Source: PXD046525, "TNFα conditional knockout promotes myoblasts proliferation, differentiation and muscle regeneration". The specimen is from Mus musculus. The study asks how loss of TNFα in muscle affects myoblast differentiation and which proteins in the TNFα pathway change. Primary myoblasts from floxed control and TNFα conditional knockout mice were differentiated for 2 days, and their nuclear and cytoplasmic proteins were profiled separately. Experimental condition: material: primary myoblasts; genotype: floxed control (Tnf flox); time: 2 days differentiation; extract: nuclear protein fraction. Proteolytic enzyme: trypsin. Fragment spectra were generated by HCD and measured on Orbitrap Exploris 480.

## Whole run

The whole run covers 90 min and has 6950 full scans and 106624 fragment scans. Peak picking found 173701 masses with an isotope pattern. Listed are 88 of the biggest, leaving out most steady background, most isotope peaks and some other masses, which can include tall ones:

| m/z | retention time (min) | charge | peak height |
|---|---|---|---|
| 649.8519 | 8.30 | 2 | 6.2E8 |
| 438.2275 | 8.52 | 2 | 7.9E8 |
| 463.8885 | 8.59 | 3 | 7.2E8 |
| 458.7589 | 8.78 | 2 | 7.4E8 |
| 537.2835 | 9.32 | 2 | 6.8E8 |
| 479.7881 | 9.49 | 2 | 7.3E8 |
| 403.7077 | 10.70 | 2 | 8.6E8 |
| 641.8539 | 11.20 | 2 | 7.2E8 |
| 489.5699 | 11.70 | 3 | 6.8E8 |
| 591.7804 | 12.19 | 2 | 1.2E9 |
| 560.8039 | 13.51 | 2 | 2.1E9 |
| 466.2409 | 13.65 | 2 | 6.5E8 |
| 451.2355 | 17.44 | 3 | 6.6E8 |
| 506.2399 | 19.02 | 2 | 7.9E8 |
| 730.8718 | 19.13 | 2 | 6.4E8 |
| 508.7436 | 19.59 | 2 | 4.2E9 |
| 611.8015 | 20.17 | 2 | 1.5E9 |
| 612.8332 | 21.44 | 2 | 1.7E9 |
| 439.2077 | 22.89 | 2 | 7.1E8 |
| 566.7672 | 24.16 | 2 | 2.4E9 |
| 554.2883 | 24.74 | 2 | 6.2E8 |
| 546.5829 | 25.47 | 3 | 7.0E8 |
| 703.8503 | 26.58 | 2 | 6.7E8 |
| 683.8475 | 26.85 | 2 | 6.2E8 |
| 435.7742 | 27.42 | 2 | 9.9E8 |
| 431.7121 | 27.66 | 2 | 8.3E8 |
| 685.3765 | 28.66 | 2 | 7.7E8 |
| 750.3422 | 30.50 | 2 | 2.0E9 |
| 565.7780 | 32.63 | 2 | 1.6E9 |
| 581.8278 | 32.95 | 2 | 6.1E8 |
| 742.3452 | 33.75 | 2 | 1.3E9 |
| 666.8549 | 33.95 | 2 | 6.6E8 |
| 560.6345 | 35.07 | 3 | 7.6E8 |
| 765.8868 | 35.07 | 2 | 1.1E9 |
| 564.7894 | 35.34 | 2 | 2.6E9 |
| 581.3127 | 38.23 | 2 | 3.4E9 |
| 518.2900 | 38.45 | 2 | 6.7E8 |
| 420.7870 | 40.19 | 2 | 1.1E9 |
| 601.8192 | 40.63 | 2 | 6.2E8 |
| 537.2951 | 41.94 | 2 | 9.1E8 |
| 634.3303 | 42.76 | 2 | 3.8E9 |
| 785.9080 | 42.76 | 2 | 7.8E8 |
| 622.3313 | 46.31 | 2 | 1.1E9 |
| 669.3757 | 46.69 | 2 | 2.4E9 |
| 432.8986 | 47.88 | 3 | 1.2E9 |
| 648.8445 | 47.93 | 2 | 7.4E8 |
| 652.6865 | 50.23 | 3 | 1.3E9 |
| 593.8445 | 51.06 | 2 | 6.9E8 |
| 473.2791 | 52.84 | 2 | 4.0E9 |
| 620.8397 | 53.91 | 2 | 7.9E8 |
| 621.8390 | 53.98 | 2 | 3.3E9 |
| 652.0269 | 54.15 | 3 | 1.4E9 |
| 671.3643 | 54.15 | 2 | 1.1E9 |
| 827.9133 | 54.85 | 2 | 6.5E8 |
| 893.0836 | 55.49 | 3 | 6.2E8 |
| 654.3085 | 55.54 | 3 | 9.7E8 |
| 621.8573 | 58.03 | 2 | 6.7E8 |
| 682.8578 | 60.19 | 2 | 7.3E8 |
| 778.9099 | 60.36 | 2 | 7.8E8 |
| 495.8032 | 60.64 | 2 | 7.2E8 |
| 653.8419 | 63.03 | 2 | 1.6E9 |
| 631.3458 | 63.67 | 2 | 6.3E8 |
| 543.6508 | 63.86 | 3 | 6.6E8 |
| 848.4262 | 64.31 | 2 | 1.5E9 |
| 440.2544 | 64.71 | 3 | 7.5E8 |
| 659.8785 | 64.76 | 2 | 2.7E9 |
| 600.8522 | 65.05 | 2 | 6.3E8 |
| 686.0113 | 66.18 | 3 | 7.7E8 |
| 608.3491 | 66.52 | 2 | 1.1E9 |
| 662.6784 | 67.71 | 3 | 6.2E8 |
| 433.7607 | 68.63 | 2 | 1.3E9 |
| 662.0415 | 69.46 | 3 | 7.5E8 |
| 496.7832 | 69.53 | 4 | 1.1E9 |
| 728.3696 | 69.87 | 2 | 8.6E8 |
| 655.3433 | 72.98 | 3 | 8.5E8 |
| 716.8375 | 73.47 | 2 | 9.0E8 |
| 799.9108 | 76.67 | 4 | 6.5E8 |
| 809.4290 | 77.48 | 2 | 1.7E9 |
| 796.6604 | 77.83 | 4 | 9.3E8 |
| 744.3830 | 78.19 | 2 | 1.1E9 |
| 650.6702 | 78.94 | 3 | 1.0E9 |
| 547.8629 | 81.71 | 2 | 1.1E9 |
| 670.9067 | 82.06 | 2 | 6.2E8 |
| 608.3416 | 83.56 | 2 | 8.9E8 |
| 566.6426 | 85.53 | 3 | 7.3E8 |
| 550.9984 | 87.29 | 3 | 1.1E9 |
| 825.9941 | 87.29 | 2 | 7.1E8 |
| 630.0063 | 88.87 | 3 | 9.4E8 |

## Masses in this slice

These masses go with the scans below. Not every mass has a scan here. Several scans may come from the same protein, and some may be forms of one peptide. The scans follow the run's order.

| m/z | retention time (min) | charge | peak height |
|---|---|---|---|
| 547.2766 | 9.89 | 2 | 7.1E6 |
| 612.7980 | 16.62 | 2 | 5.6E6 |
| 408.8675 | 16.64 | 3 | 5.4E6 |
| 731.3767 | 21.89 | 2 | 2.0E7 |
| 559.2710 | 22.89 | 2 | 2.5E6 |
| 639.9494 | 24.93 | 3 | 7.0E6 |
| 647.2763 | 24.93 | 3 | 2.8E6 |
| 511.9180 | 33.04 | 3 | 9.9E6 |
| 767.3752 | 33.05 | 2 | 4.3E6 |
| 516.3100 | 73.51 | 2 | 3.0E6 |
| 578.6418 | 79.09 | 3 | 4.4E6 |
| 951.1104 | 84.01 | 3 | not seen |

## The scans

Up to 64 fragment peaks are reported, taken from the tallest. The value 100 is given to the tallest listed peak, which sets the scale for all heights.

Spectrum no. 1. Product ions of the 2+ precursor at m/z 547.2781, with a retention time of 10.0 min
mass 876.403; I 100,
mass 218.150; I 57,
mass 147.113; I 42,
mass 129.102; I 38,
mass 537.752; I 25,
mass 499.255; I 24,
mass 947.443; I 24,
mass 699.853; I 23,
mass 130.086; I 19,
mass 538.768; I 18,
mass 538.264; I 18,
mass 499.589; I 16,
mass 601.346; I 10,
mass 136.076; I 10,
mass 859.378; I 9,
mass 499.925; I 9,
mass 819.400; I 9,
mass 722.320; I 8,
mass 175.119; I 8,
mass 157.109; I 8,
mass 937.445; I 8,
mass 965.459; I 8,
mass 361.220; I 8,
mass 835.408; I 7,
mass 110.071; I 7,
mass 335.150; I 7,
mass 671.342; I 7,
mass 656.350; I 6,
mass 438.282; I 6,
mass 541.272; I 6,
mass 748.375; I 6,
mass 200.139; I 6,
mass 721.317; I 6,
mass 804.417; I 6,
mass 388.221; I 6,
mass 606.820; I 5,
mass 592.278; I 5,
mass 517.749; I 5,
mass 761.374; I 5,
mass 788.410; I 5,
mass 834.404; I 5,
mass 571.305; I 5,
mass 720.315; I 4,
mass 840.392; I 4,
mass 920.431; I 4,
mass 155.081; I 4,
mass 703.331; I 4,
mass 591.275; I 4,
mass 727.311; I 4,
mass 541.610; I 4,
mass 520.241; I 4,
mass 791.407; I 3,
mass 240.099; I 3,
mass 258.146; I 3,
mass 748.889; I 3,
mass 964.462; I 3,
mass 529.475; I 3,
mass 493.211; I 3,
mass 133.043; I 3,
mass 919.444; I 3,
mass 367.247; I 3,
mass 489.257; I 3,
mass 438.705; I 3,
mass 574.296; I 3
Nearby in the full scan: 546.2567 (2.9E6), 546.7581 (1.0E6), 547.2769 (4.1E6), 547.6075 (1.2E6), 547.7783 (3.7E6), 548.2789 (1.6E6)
Ion assignments: [(147.11, "y1"), (218.15, "y2"), (493.21, "y4"), (727.31, "y6"), (840.39, "y7"), (937.45, "y8"), (367.25, "b3"), (438.28, "b4"), (601.35, "b5"), (761.37, "b6"), (876.40, "b7"), (438.71, "b7(2+)"), (947.44, "b8"), (129.10, "y1-H2O"), (130.09, "y1-NH3"), (200.14, "y2-H2O"), (859.38, "b7-NH3"), (919.44, "a8"), (538.77, "precursor-NH3(2+)"), (133.04, "immonium C(cam)"), (136.08, "immonium Y")]
Hits:
1) RPLAYC[Carbamidomethyl]DAK, very strong

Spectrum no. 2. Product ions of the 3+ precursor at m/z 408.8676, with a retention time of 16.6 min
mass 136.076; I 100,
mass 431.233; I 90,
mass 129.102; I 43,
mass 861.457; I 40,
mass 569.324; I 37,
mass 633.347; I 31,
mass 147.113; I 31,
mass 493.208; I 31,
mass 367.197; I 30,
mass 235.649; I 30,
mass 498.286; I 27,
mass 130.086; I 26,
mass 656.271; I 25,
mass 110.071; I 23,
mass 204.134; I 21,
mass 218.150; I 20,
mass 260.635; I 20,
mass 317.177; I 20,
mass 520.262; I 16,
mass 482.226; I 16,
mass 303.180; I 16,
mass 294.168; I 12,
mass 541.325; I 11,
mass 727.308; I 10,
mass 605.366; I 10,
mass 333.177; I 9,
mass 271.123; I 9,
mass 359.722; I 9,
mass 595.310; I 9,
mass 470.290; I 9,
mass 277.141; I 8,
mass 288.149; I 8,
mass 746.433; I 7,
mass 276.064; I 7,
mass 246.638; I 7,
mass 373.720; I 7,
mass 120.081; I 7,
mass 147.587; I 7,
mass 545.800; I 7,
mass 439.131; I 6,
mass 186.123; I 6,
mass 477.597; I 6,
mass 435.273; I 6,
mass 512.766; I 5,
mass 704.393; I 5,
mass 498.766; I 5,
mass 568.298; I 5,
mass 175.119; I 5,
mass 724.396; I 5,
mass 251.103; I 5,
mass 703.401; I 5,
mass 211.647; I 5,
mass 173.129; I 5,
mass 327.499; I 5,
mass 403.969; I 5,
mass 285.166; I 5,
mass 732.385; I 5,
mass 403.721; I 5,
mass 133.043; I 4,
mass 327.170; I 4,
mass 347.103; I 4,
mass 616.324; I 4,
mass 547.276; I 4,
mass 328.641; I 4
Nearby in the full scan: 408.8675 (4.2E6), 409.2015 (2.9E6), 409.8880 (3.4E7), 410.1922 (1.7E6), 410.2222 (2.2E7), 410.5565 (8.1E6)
Compared with scan 1, this peptide measures about 131.04 Da heavier. The peaks in common include that scan's y1, y2, y4 and y6. Moved by the same mass: scan 1's b3 to 498.29 (b4 here), b4 to 569.32 (b5 here), b5 to 732.39 (b6 here).
Ion assignments: [(147.11, "y1"), (218.15, "y2"), (333.18, "y3"), (493.21, "y4"), (656.27, "y5"), (328.64, "y5(2+)"), (727.31, "y6"), (547.28, "y9(2+)"), (288.15, "b2"), (498.29, "b4"), (569.32, "b5"), (285.17, "b5(2+)"), (732.39, "b6"), (129.10, "y1-H2O"), (130.09, "y1-NH3"), (271.12, "b2-NH3"), (470.29, "a4"), (541.33, "a5"), (704.39, "a6"), (347.10, "internal-C[Carbamidomethyl]DA"), (439.13, "internal-YC[Carbamidomethyl]D"), (133.04, "immonium C(cam)"), (136.08, "immonium Y")]
Hits:
1) MRPLAYC[Carbamidomethyl]DAK, very strong

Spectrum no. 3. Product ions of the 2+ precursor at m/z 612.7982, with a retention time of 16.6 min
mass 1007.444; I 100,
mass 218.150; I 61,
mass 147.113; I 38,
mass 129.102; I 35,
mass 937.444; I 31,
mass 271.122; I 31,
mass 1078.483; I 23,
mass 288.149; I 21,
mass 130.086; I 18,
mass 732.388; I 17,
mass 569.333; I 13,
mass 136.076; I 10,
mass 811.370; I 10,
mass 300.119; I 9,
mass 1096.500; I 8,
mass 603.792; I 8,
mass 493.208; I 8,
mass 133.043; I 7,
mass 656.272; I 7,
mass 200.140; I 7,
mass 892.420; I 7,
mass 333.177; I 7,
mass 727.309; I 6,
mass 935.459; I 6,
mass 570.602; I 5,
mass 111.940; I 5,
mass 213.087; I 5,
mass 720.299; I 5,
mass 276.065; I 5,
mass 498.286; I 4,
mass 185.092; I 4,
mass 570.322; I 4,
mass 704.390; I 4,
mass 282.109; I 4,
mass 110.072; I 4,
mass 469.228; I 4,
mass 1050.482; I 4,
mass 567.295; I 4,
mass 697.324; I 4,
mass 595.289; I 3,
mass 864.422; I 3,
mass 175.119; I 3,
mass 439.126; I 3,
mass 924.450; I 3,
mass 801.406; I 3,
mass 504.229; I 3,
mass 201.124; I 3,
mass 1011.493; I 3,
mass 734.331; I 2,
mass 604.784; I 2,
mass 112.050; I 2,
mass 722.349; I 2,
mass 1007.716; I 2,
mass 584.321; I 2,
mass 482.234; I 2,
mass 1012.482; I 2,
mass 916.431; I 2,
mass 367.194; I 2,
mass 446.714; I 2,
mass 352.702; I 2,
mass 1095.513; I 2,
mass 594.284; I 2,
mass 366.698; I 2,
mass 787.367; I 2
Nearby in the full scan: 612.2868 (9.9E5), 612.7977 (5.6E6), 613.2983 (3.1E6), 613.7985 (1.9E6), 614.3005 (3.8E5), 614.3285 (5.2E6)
The same neutral mass as scan 2, at another charge and at about the same time. Shared peaks include that scan's b4, b6, y1, y2, y3, y4, y5 and y6.
Ion assignments: [(147.11, "y1"), (218.15, "y2"), (333.18, "y3"), (493.21, "y4"), (656.27, "y5"), (727.31, "y6"), (937.44, "y8"), (469.23, "y8(2+)"), (288.15, "b2"), (498.29, "b4"), (732.39, "b6"), (366.70, "b6(2+)"), (892.42, "b7"), (446.71, "b7(2+)"), (1007.44, "b8"), (504.23, "b8(2+)"), (1078.48, "b9"), (129.10, "y1-H2O"), (130.09, "y1-NH3"), (200.14, "y2-H2O"), (201.12, "y2-NH3"), (271.12, "b2-NH3"), (367.19, "b3-H2O"), (704.39, "a6"), (864.42, "a7"), (1050.48, "a9"), (603.79, "precursor-H2O(2+)"), (276.07, "internal-C[Carbamidomethyl]D"), (439.13, "internal-YC[Carbamidomethyl]D"), (720.30, "internal-PLAYC[Carbamidomethyl]D"), (133.04, "immonium C(cam)"), (136.08, "immonium Y")]
Hits:
1) MRPLAYC[Carbamidomethyl]DAK, very strong

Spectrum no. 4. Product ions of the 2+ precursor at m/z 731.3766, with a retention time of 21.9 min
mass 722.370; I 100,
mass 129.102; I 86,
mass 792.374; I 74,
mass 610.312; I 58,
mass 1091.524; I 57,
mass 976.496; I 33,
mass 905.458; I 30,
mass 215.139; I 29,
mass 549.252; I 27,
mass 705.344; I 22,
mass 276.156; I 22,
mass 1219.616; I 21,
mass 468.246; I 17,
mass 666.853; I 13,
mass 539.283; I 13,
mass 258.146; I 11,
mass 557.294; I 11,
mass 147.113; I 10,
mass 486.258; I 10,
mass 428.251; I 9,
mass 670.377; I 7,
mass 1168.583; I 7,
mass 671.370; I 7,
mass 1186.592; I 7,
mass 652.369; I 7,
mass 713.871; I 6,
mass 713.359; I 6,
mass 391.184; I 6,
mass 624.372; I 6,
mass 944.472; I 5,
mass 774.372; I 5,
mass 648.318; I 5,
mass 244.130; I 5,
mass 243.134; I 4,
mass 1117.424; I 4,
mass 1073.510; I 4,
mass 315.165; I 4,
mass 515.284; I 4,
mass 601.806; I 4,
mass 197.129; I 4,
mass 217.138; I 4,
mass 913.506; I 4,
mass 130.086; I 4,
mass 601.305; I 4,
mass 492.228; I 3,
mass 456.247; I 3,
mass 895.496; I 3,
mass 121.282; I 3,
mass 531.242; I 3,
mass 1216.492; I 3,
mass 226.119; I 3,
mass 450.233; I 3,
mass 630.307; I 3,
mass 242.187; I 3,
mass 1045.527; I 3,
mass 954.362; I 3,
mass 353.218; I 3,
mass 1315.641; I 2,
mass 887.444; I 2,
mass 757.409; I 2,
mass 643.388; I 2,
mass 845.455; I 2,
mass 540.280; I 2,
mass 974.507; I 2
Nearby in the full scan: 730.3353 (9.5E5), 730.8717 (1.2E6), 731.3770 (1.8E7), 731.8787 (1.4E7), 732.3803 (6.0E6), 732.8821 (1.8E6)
Ion assignments: [(147.11, "y1"), (276.16, "y2"), (391.18, "y3"), (492.23, "y4"), (549.25, "y5"), (648.32, "y6"), (705.34, "y7"), (792.37, "y8"), (905.46, "y9"), (976.50, "y10"), (1091.52, "y11"), (1219.62, "y12"), (610.31, "y12(2+)"), (666.85, "y13(2+)"), (243.13, "b2"), (486.26, "b4"), (557.29, "b5"), (670.38, "b6"), (757.41, "b7"), (913.51, "b9"), (1186.59, "b12"), (1315.64, "b13"), (129.10, "y1-H2O"), (130.09, "y1-NH3"), (258.15, "y2-H2O"), (531.24, "y5-H2O"), (630.31, "y6-H2O"), (887.44, "y9-H2O"), (1073.51, "y11-H2O"), (601.31, "y12-H2O(2+)"), (353.22, "b3-H2O"), (468.25, "b4-H2O"), (539.28, "b5-H2O"), (652.37, "b6-H2O"), (895.50, "b9-H2O"), (1168.58, "b12-H2O"), (215.14, "a2"), (722.37, "precursor-H2O(2+)"), (242.19, "internal-IK"), (244.13, "internal-KD"), (315.17, "internal-KDA"), (428.25, "internal-IKDA"), (601.81, "y12-H2O(2+) isotope")]
Hits:
1) EIKDAISGVGTDEK, very strong

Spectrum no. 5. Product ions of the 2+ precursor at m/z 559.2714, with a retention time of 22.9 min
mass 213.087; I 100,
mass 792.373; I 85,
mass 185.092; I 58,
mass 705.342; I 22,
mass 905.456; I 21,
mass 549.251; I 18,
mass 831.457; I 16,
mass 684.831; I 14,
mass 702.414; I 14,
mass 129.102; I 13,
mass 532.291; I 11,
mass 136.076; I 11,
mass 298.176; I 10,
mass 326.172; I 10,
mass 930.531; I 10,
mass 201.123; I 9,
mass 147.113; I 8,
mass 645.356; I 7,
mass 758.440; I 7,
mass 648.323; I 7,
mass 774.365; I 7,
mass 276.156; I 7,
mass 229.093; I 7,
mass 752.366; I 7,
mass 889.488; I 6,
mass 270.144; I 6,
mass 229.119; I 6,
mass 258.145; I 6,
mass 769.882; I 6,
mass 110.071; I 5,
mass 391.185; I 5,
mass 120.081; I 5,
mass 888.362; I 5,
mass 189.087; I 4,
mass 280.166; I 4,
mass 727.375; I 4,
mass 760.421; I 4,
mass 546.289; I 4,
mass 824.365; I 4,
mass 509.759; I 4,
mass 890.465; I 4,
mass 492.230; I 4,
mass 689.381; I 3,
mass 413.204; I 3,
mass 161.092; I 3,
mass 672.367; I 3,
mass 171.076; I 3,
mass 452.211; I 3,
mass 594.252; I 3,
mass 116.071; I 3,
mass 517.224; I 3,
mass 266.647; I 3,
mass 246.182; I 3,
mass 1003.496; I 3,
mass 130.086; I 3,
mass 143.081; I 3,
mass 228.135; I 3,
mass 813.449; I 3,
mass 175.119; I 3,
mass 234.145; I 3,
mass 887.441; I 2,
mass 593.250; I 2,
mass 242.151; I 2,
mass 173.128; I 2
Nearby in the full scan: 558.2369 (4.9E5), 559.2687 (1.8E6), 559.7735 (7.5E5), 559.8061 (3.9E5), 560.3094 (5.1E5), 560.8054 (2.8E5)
Compared with scan 4, this peptide measures about 344.21 Da lighter. The peaks in common include that scan's y2, y3, y4, y5, y6, y7, y8 and y9. Shifted by that mass: scan 4's b5 to 213.09 (b2 here), b6 to 326.17 (b3 here), b7 to 413.20 (b4 here).
Ion assignments: [(147.11, "y1"), (276.16, "y2"), (391.19, "y3"), (492.23, "y4"), (549.25, "y5"), (648.32, "y6"), (705.34, "y7"), (792.37, "y8"), (905.46, "y9"), (213.09, "b2"), (326.17, "b3"), (413.20, "b4"), (129.10, "y1-H2O"), (130.09, "y1-NH3"), (258.15, "y2-H2O"), (774.37, "y8-H2O"), (887.44, "y9-H2O"), (452.21, "b5-H2O"), (185.09, "a2"), (298.18, "a3"), (173.13, "internal-IS-CO"), (201.12, "internal-IS")]
Hits:
1) [Delta:H(2)C(2)]-DAISGVGTDEK, strong

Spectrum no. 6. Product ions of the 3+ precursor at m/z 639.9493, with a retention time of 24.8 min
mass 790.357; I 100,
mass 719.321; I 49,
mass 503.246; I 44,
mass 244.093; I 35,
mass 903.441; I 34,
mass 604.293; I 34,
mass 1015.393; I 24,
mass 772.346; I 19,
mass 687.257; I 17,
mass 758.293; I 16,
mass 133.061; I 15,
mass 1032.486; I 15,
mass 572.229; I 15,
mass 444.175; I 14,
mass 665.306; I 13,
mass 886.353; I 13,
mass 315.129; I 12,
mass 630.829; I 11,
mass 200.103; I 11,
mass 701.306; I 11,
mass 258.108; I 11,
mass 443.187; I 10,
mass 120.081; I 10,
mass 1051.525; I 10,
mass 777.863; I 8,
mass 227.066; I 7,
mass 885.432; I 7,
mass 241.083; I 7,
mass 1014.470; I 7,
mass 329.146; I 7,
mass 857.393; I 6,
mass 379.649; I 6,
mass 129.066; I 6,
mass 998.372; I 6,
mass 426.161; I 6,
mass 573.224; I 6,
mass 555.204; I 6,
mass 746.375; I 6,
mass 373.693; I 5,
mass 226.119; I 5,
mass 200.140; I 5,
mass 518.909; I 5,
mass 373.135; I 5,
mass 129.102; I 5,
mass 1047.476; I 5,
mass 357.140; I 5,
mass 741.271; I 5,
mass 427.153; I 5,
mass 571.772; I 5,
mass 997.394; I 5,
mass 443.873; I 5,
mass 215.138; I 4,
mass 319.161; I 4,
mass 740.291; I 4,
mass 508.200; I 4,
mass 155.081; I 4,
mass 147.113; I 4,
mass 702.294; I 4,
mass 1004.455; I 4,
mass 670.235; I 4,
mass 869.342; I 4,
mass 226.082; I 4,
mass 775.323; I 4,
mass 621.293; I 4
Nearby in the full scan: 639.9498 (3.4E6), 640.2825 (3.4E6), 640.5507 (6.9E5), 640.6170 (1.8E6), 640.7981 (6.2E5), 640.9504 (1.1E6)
Ion assignments: [(147.11, "y1"), (319.16, "y3"), (503.25, "y5"), (604.29, "y6"), (719.32, "y7"), (790.36, "y8"), (903.44, "y9"), (1032.49, "y10"), (244.09, "b2"), (315.13, "b3"), (443.19, "b4"), (572.23, "b5"), (687.26, "b6"), (758.29, "b7"), (886.35, "b8"), (1015.39, "b9"), (129.10, "y1-H2O"), (701.31, "y7-H2O"), (702.29, "y7-NH3"), (772.35, "y8-H2O"), (885.43, "y9-H2O"), (1014.47, "y10-H2O"), (571.77, "y11-H2O(2+)"), (226.08, "b2-H2O"), (227.07, "b2-NH3"), (426.16, "b4-NH3"), (555.20, "b5-NH3"), (670.24, "b6-NH3"), (740.29, "b7-H2O"), (741.27, "b7-NH3"), (997.39, "b9-H2O"), (998.37, "b9-NH3"), (200.10, "internal-QA"), (258.11, "internal-QE"), (329.15, "internal-AQE"), (357.14, "internal-PSGD"), (373.14, "internal-QED"), (444.18, "internal-AQED")]
Hits:
1) DQAQEDAQEIADTPSGDK, very strong

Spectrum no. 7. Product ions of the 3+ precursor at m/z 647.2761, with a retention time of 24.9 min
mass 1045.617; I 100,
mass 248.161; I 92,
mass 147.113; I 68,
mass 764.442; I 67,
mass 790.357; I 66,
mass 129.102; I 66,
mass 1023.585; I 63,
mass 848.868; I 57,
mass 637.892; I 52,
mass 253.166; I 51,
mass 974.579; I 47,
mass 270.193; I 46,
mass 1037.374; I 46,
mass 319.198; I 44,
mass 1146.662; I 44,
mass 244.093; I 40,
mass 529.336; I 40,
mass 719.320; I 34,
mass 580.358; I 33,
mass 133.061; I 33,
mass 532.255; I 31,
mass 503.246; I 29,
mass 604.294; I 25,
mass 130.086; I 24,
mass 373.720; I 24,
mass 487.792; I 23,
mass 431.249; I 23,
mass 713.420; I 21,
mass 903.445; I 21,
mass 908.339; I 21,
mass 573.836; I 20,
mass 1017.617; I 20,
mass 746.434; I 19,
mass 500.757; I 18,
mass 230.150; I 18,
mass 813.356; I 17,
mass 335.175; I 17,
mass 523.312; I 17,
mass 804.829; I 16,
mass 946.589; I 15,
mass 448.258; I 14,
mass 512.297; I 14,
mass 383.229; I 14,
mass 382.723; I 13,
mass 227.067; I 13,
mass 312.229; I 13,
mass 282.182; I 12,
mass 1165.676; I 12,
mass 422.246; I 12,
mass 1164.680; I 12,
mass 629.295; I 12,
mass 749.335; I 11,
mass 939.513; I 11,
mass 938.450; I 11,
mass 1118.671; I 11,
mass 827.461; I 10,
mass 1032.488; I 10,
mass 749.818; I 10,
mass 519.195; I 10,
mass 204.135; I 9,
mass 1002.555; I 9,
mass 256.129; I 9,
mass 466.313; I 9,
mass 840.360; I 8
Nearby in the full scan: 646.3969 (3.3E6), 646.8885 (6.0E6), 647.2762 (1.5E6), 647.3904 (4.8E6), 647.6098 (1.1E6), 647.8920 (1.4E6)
Compared with scan 6, this peptide measures about 21.98 Da heavier. Shared peaks include scan 6's b2, y1, y5, y6, y7, y8, y9 and y10. Shifted by that mass: scan 6's b8 to 908.34, b9 to 1037.37.
Ion assignments: [(147.11, "y1"), (503.25, "y5"), (604.29, "y6"), (719.32, "y7"), (790.36, "y8"), (903.45, "y9"), (1032.49, "y10"), (813.36, "y15(2+)"), (848.87, "y16(2+)"), (244.09, "b2"), (908.34, "b8"), (1037.37, "b9"), (129.10, "y1-H2O"), (130.09, "y1-NH3"), (804.83, "y15-NH3(2+)"), (840.36, "y16-NH3(2+)"), (227.07, "b2-NH3")]
Hits:
1) DQAQEDAQEIADTPSGDK with a sodium ion in place of a proton (+21.982 Da) (unlocalised), strong

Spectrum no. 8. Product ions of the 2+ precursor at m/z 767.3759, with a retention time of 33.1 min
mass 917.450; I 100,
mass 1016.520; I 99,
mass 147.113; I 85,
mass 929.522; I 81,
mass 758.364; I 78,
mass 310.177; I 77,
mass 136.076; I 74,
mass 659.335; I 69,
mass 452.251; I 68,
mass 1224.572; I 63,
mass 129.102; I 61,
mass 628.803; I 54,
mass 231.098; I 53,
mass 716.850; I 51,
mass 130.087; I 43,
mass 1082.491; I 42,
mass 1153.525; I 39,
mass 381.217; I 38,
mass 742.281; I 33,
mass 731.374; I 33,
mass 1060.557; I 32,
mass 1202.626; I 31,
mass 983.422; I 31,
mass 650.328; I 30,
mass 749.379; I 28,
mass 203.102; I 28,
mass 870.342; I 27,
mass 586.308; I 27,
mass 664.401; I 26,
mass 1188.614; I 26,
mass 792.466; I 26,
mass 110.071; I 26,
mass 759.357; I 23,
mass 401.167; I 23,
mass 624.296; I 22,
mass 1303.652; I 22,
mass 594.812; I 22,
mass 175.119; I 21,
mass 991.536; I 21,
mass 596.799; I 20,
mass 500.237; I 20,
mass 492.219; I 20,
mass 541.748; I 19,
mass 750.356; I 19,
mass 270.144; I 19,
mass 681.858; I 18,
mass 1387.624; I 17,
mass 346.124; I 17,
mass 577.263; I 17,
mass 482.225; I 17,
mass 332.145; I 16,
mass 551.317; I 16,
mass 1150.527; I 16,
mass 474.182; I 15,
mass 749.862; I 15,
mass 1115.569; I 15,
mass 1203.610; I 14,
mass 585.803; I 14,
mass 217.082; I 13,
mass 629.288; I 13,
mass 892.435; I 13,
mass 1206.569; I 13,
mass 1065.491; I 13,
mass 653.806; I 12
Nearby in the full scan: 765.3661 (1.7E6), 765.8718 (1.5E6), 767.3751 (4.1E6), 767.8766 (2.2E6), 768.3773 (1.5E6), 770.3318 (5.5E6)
Ion assignments: [(147.11, "y1"), (310.18, "y2"), (381.22, "y3"), (452.25, "y4"), (551.32, "y5"), (664.40, "y6"), (792.47, "y7"), (929.52, "y8"), (1060.56, "y9"), (1188.61, "y10"), (594.81, "y10(2+)"), (659.34, "y11(2+)"), (716.85, "y12(2+)"), (217.08, "b2"), (346.12, "b3"), (474.18, "b4"), (742.28, "b6"), (870.34, "b7"), (983.42, "b8"), (492.22, "b8(2+)"), (1082.49, "b9"), (541.75, "b9(2+)"), (1153.53, "b10"), (577.26, "b10(2+)"), (1224.57, "b11"), (1387.62, "b12"), (129.10, "y1-H2O"), (130.09, "y1-NH3"), (586.31, "y10-NH3(2+)"), (650.33, "y11-H2O(2+)"), (1206.57, "b11-H2O"), (758.36, "precursor-H2O(2+)"), (110.07, "immonium H"), (136.08, "immonium Y")]
Hits:
1) TN[Deamidated]EQMHQLVAAYK, very strong

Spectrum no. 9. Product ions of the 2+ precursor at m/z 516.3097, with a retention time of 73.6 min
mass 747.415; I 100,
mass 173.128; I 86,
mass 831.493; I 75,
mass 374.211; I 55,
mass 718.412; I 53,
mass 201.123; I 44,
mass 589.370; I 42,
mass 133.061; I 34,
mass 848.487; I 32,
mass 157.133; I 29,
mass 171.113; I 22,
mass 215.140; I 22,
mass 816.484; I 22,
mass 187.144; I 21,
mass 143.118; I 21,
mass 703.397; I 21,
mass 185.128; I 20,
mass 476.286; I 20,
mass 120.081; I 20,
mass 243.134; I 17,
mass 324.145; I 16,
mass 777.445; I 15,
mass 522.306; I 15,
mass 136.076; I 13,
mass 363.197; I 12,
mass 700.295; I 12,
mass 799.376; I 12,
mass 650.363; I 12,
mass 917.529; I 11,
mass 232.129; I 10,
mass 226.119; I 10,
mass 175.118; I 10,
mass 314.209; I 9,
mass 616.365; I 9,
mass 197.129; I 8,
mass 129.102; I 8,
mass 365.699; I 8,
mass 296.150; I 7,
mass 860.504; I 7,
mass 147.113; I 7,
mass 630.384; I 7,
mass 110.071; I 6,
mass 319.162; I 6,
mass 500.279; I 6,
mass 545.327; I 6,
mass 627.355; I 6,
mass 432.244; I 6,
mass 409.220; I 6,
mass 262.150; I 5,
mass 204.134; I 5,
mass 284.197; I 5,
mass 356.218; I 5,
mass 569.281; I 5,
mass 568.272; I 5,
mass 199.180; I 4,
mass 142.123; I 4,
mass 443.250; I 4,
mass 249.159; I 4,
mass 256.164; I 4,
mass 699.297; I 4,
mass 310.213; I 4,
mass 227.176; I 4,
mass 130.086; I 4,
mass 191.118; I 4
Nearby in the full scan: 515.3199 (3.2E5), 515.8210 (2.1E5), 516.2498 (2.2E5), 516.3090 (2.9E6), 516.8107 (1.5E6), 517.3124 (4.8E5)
Ion assignments: [(175.12, "y1"), (262.15, "y2"), (363.20, "y3"), (476.29, "y4"), (589.37, "y5"), (718.41, "y6"), (831.49, "y7"), (201.12, "b2"), (314.21, "b3"), (443.25, "b4"), (173.13, "a2"), (356.22, "internal-ILE")]
Hits:
1) SILELITSR, very strong

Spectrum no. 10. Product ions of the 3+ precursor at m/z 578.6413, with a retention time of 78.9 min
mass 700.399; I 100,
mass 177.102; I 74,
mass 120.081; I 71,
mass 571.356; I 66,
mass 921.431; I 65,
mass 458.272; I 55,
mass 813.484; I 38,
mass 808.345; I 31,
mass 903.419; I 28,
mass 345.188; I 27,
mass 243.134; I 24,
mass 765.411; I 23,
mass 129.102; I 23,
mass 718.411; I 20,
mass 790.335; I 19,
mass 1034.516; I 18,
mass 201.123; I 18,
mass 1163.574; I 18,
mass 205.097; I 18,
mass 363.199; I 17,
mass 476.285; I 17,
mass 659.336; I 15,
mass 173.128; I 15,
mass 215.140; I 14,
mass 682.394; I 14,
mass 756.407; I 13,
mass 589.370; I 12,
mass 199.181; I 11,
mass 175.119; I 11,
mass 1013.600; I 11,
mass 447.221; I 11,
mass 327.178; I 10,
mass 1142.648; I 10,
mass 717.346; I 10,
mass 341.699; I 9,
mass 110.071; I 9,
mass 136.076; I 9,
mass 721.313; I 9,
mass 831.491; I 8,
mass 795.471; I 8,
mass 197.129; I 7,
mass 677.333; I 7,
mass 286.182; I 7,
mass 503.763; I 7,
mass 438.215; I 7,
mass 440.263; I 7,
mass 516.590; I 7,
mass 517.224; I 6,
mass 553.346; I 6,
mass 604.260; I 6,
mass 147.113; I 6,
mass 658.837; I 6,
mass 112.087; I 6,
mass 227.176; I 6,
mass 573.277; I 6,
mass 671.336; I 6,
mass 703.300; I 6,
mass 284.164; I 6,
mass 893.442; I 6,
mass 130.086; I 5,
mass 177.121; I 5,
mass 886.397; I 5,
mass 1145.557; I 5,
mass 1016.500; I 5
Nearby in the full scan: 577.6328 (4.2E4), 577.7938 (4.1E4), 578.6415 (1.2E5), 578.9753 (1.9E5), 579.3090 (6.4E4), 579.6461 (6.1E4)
Ion assignments: none made
Hits: no reliable match

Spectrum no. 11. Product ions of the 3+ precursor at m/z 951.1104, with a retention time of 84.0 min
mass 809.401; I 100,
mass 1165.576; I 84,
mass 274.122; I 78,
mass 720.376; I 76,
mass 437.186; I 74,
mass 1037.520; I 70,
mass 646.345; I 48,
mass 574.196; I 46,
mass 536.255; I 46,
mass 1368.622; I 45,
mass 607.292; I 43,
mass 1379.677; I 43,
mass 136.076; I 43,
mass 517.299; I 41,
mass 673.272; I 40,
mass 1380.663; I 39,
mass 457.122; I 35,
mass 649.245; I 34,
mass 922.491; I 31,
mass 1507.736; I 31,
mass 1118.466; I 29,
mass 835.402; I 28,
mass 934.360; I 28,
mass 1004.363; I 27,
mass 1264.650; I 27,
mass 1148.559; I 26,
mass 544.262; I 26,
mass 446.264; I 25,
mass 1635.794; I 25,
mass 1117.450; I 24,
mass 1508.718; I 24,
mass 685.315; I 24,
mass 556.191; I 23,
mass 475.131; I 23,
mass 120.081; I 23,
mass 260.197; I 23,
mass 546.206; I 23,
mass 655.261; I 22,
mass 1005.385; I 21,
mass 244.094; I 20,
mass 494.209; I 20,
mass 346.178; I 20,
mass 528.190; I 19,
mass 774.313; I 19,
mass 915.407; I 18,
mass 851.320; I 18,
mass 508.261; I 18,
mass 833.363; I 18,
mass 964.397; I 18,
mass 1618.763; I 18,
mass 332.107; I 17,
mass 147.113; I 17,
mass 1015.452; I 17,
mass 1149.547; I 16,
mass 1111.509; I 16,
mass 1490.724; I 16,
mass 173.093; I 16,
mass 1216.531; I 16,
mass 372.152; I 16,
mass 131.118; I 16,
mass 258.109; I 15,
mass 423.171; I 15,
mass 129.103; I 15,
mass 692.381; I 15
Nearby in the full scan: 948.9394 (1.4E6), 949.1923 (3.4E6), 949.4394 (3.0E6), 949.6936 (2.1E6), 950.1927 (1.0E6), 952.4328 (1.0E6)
Ion assignments: [(147.11, "y1"), (260.20, "y2"), (446.26, "y4"), (517.30, "y5"), (646.35, "y6"), (809.40, "y7"), (922.49, "y8"), (1037.52, "y9"), (1165.58, "y10"), (1264.65, "y11"), (1379.68, "y12"), (1507.74, "y13"), (1635.79, "y14"), (475.13, "b4"), (574.20, "b5"), (673.27, "b6"), (1004.36, "b9"), (1117.45, "b10"), (1216.53, "b11"), (129.10, "y1-H2O"), (1148.56, "y10-NH3"), (1490.72, "y13-NH3"), (1618.76, "y14-NH3"), (457.12, "b4-H2O"), (556.19, "b5-H2O"), (655.26, "b6-H2O"), (332.11, "a3"), (546.21, "a5"), (244.09, "internal-QD"), (258.11, "internal-EAG"), (372.15, "internal-QQD"), (136.08, "immonium Y")]
Hits:
1) EN[Deamidated]DDVVSEDLVQQDVQDLYEAGELK, moderate

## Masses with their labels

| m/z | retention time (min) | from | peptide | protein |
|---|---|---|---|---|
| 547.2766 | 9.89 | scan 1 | RPLAYC[Carbamidomethyl]DAK | Anxa6 |
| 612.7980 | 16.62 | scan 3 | MRPLAYC[Carbamidomethyl]DAK | Anxa6 |
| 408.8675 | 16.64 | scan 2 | MRPLAYC[Carbamidomethyl]DAK | Anxa6 |
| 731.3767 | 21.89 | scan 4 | EIKDAISGVGTDEK | Anxa6 |
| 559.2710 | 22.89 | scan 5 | [Delta:H(2)C(2)]-DAISGVGTDEK | Anxa6 |
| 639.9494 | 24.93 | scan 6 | DQAQEDAQEIADTPSGDK | a variant or close relative of Anxa6 |
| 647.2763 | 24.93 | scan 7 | DQAQEDAQEIADTPSGDK + a sodium ion in place of a proton (+21.982 Da) (site open) | a variant or close relative of Anxa6 |
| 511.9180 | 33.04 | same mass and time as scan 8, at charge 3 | TN[Deamidated]EQMHQLVAAYK | Anxa6 |
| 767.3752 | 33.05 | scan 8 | TN[Deamidated]EQMHQLVAAYK | Anxa6 |
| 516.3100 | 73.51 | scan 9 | SILELITSR | Anxa6 |
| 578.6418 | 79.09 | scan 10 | unknown | - |
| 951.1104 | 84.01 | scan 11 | EN[Deamidated]DDVVSEDLVQQDVQDLYEAGELK (uncertain) | Anxa6, if the peptide is right |

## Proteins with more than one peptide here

- Scans 1, 2, 3, 4, 5, 6, 7, 8 and 9: 7 peptides of Annexin A6 (Anxa6, P14824) or of its close relatives. Scan 11 may belong here too.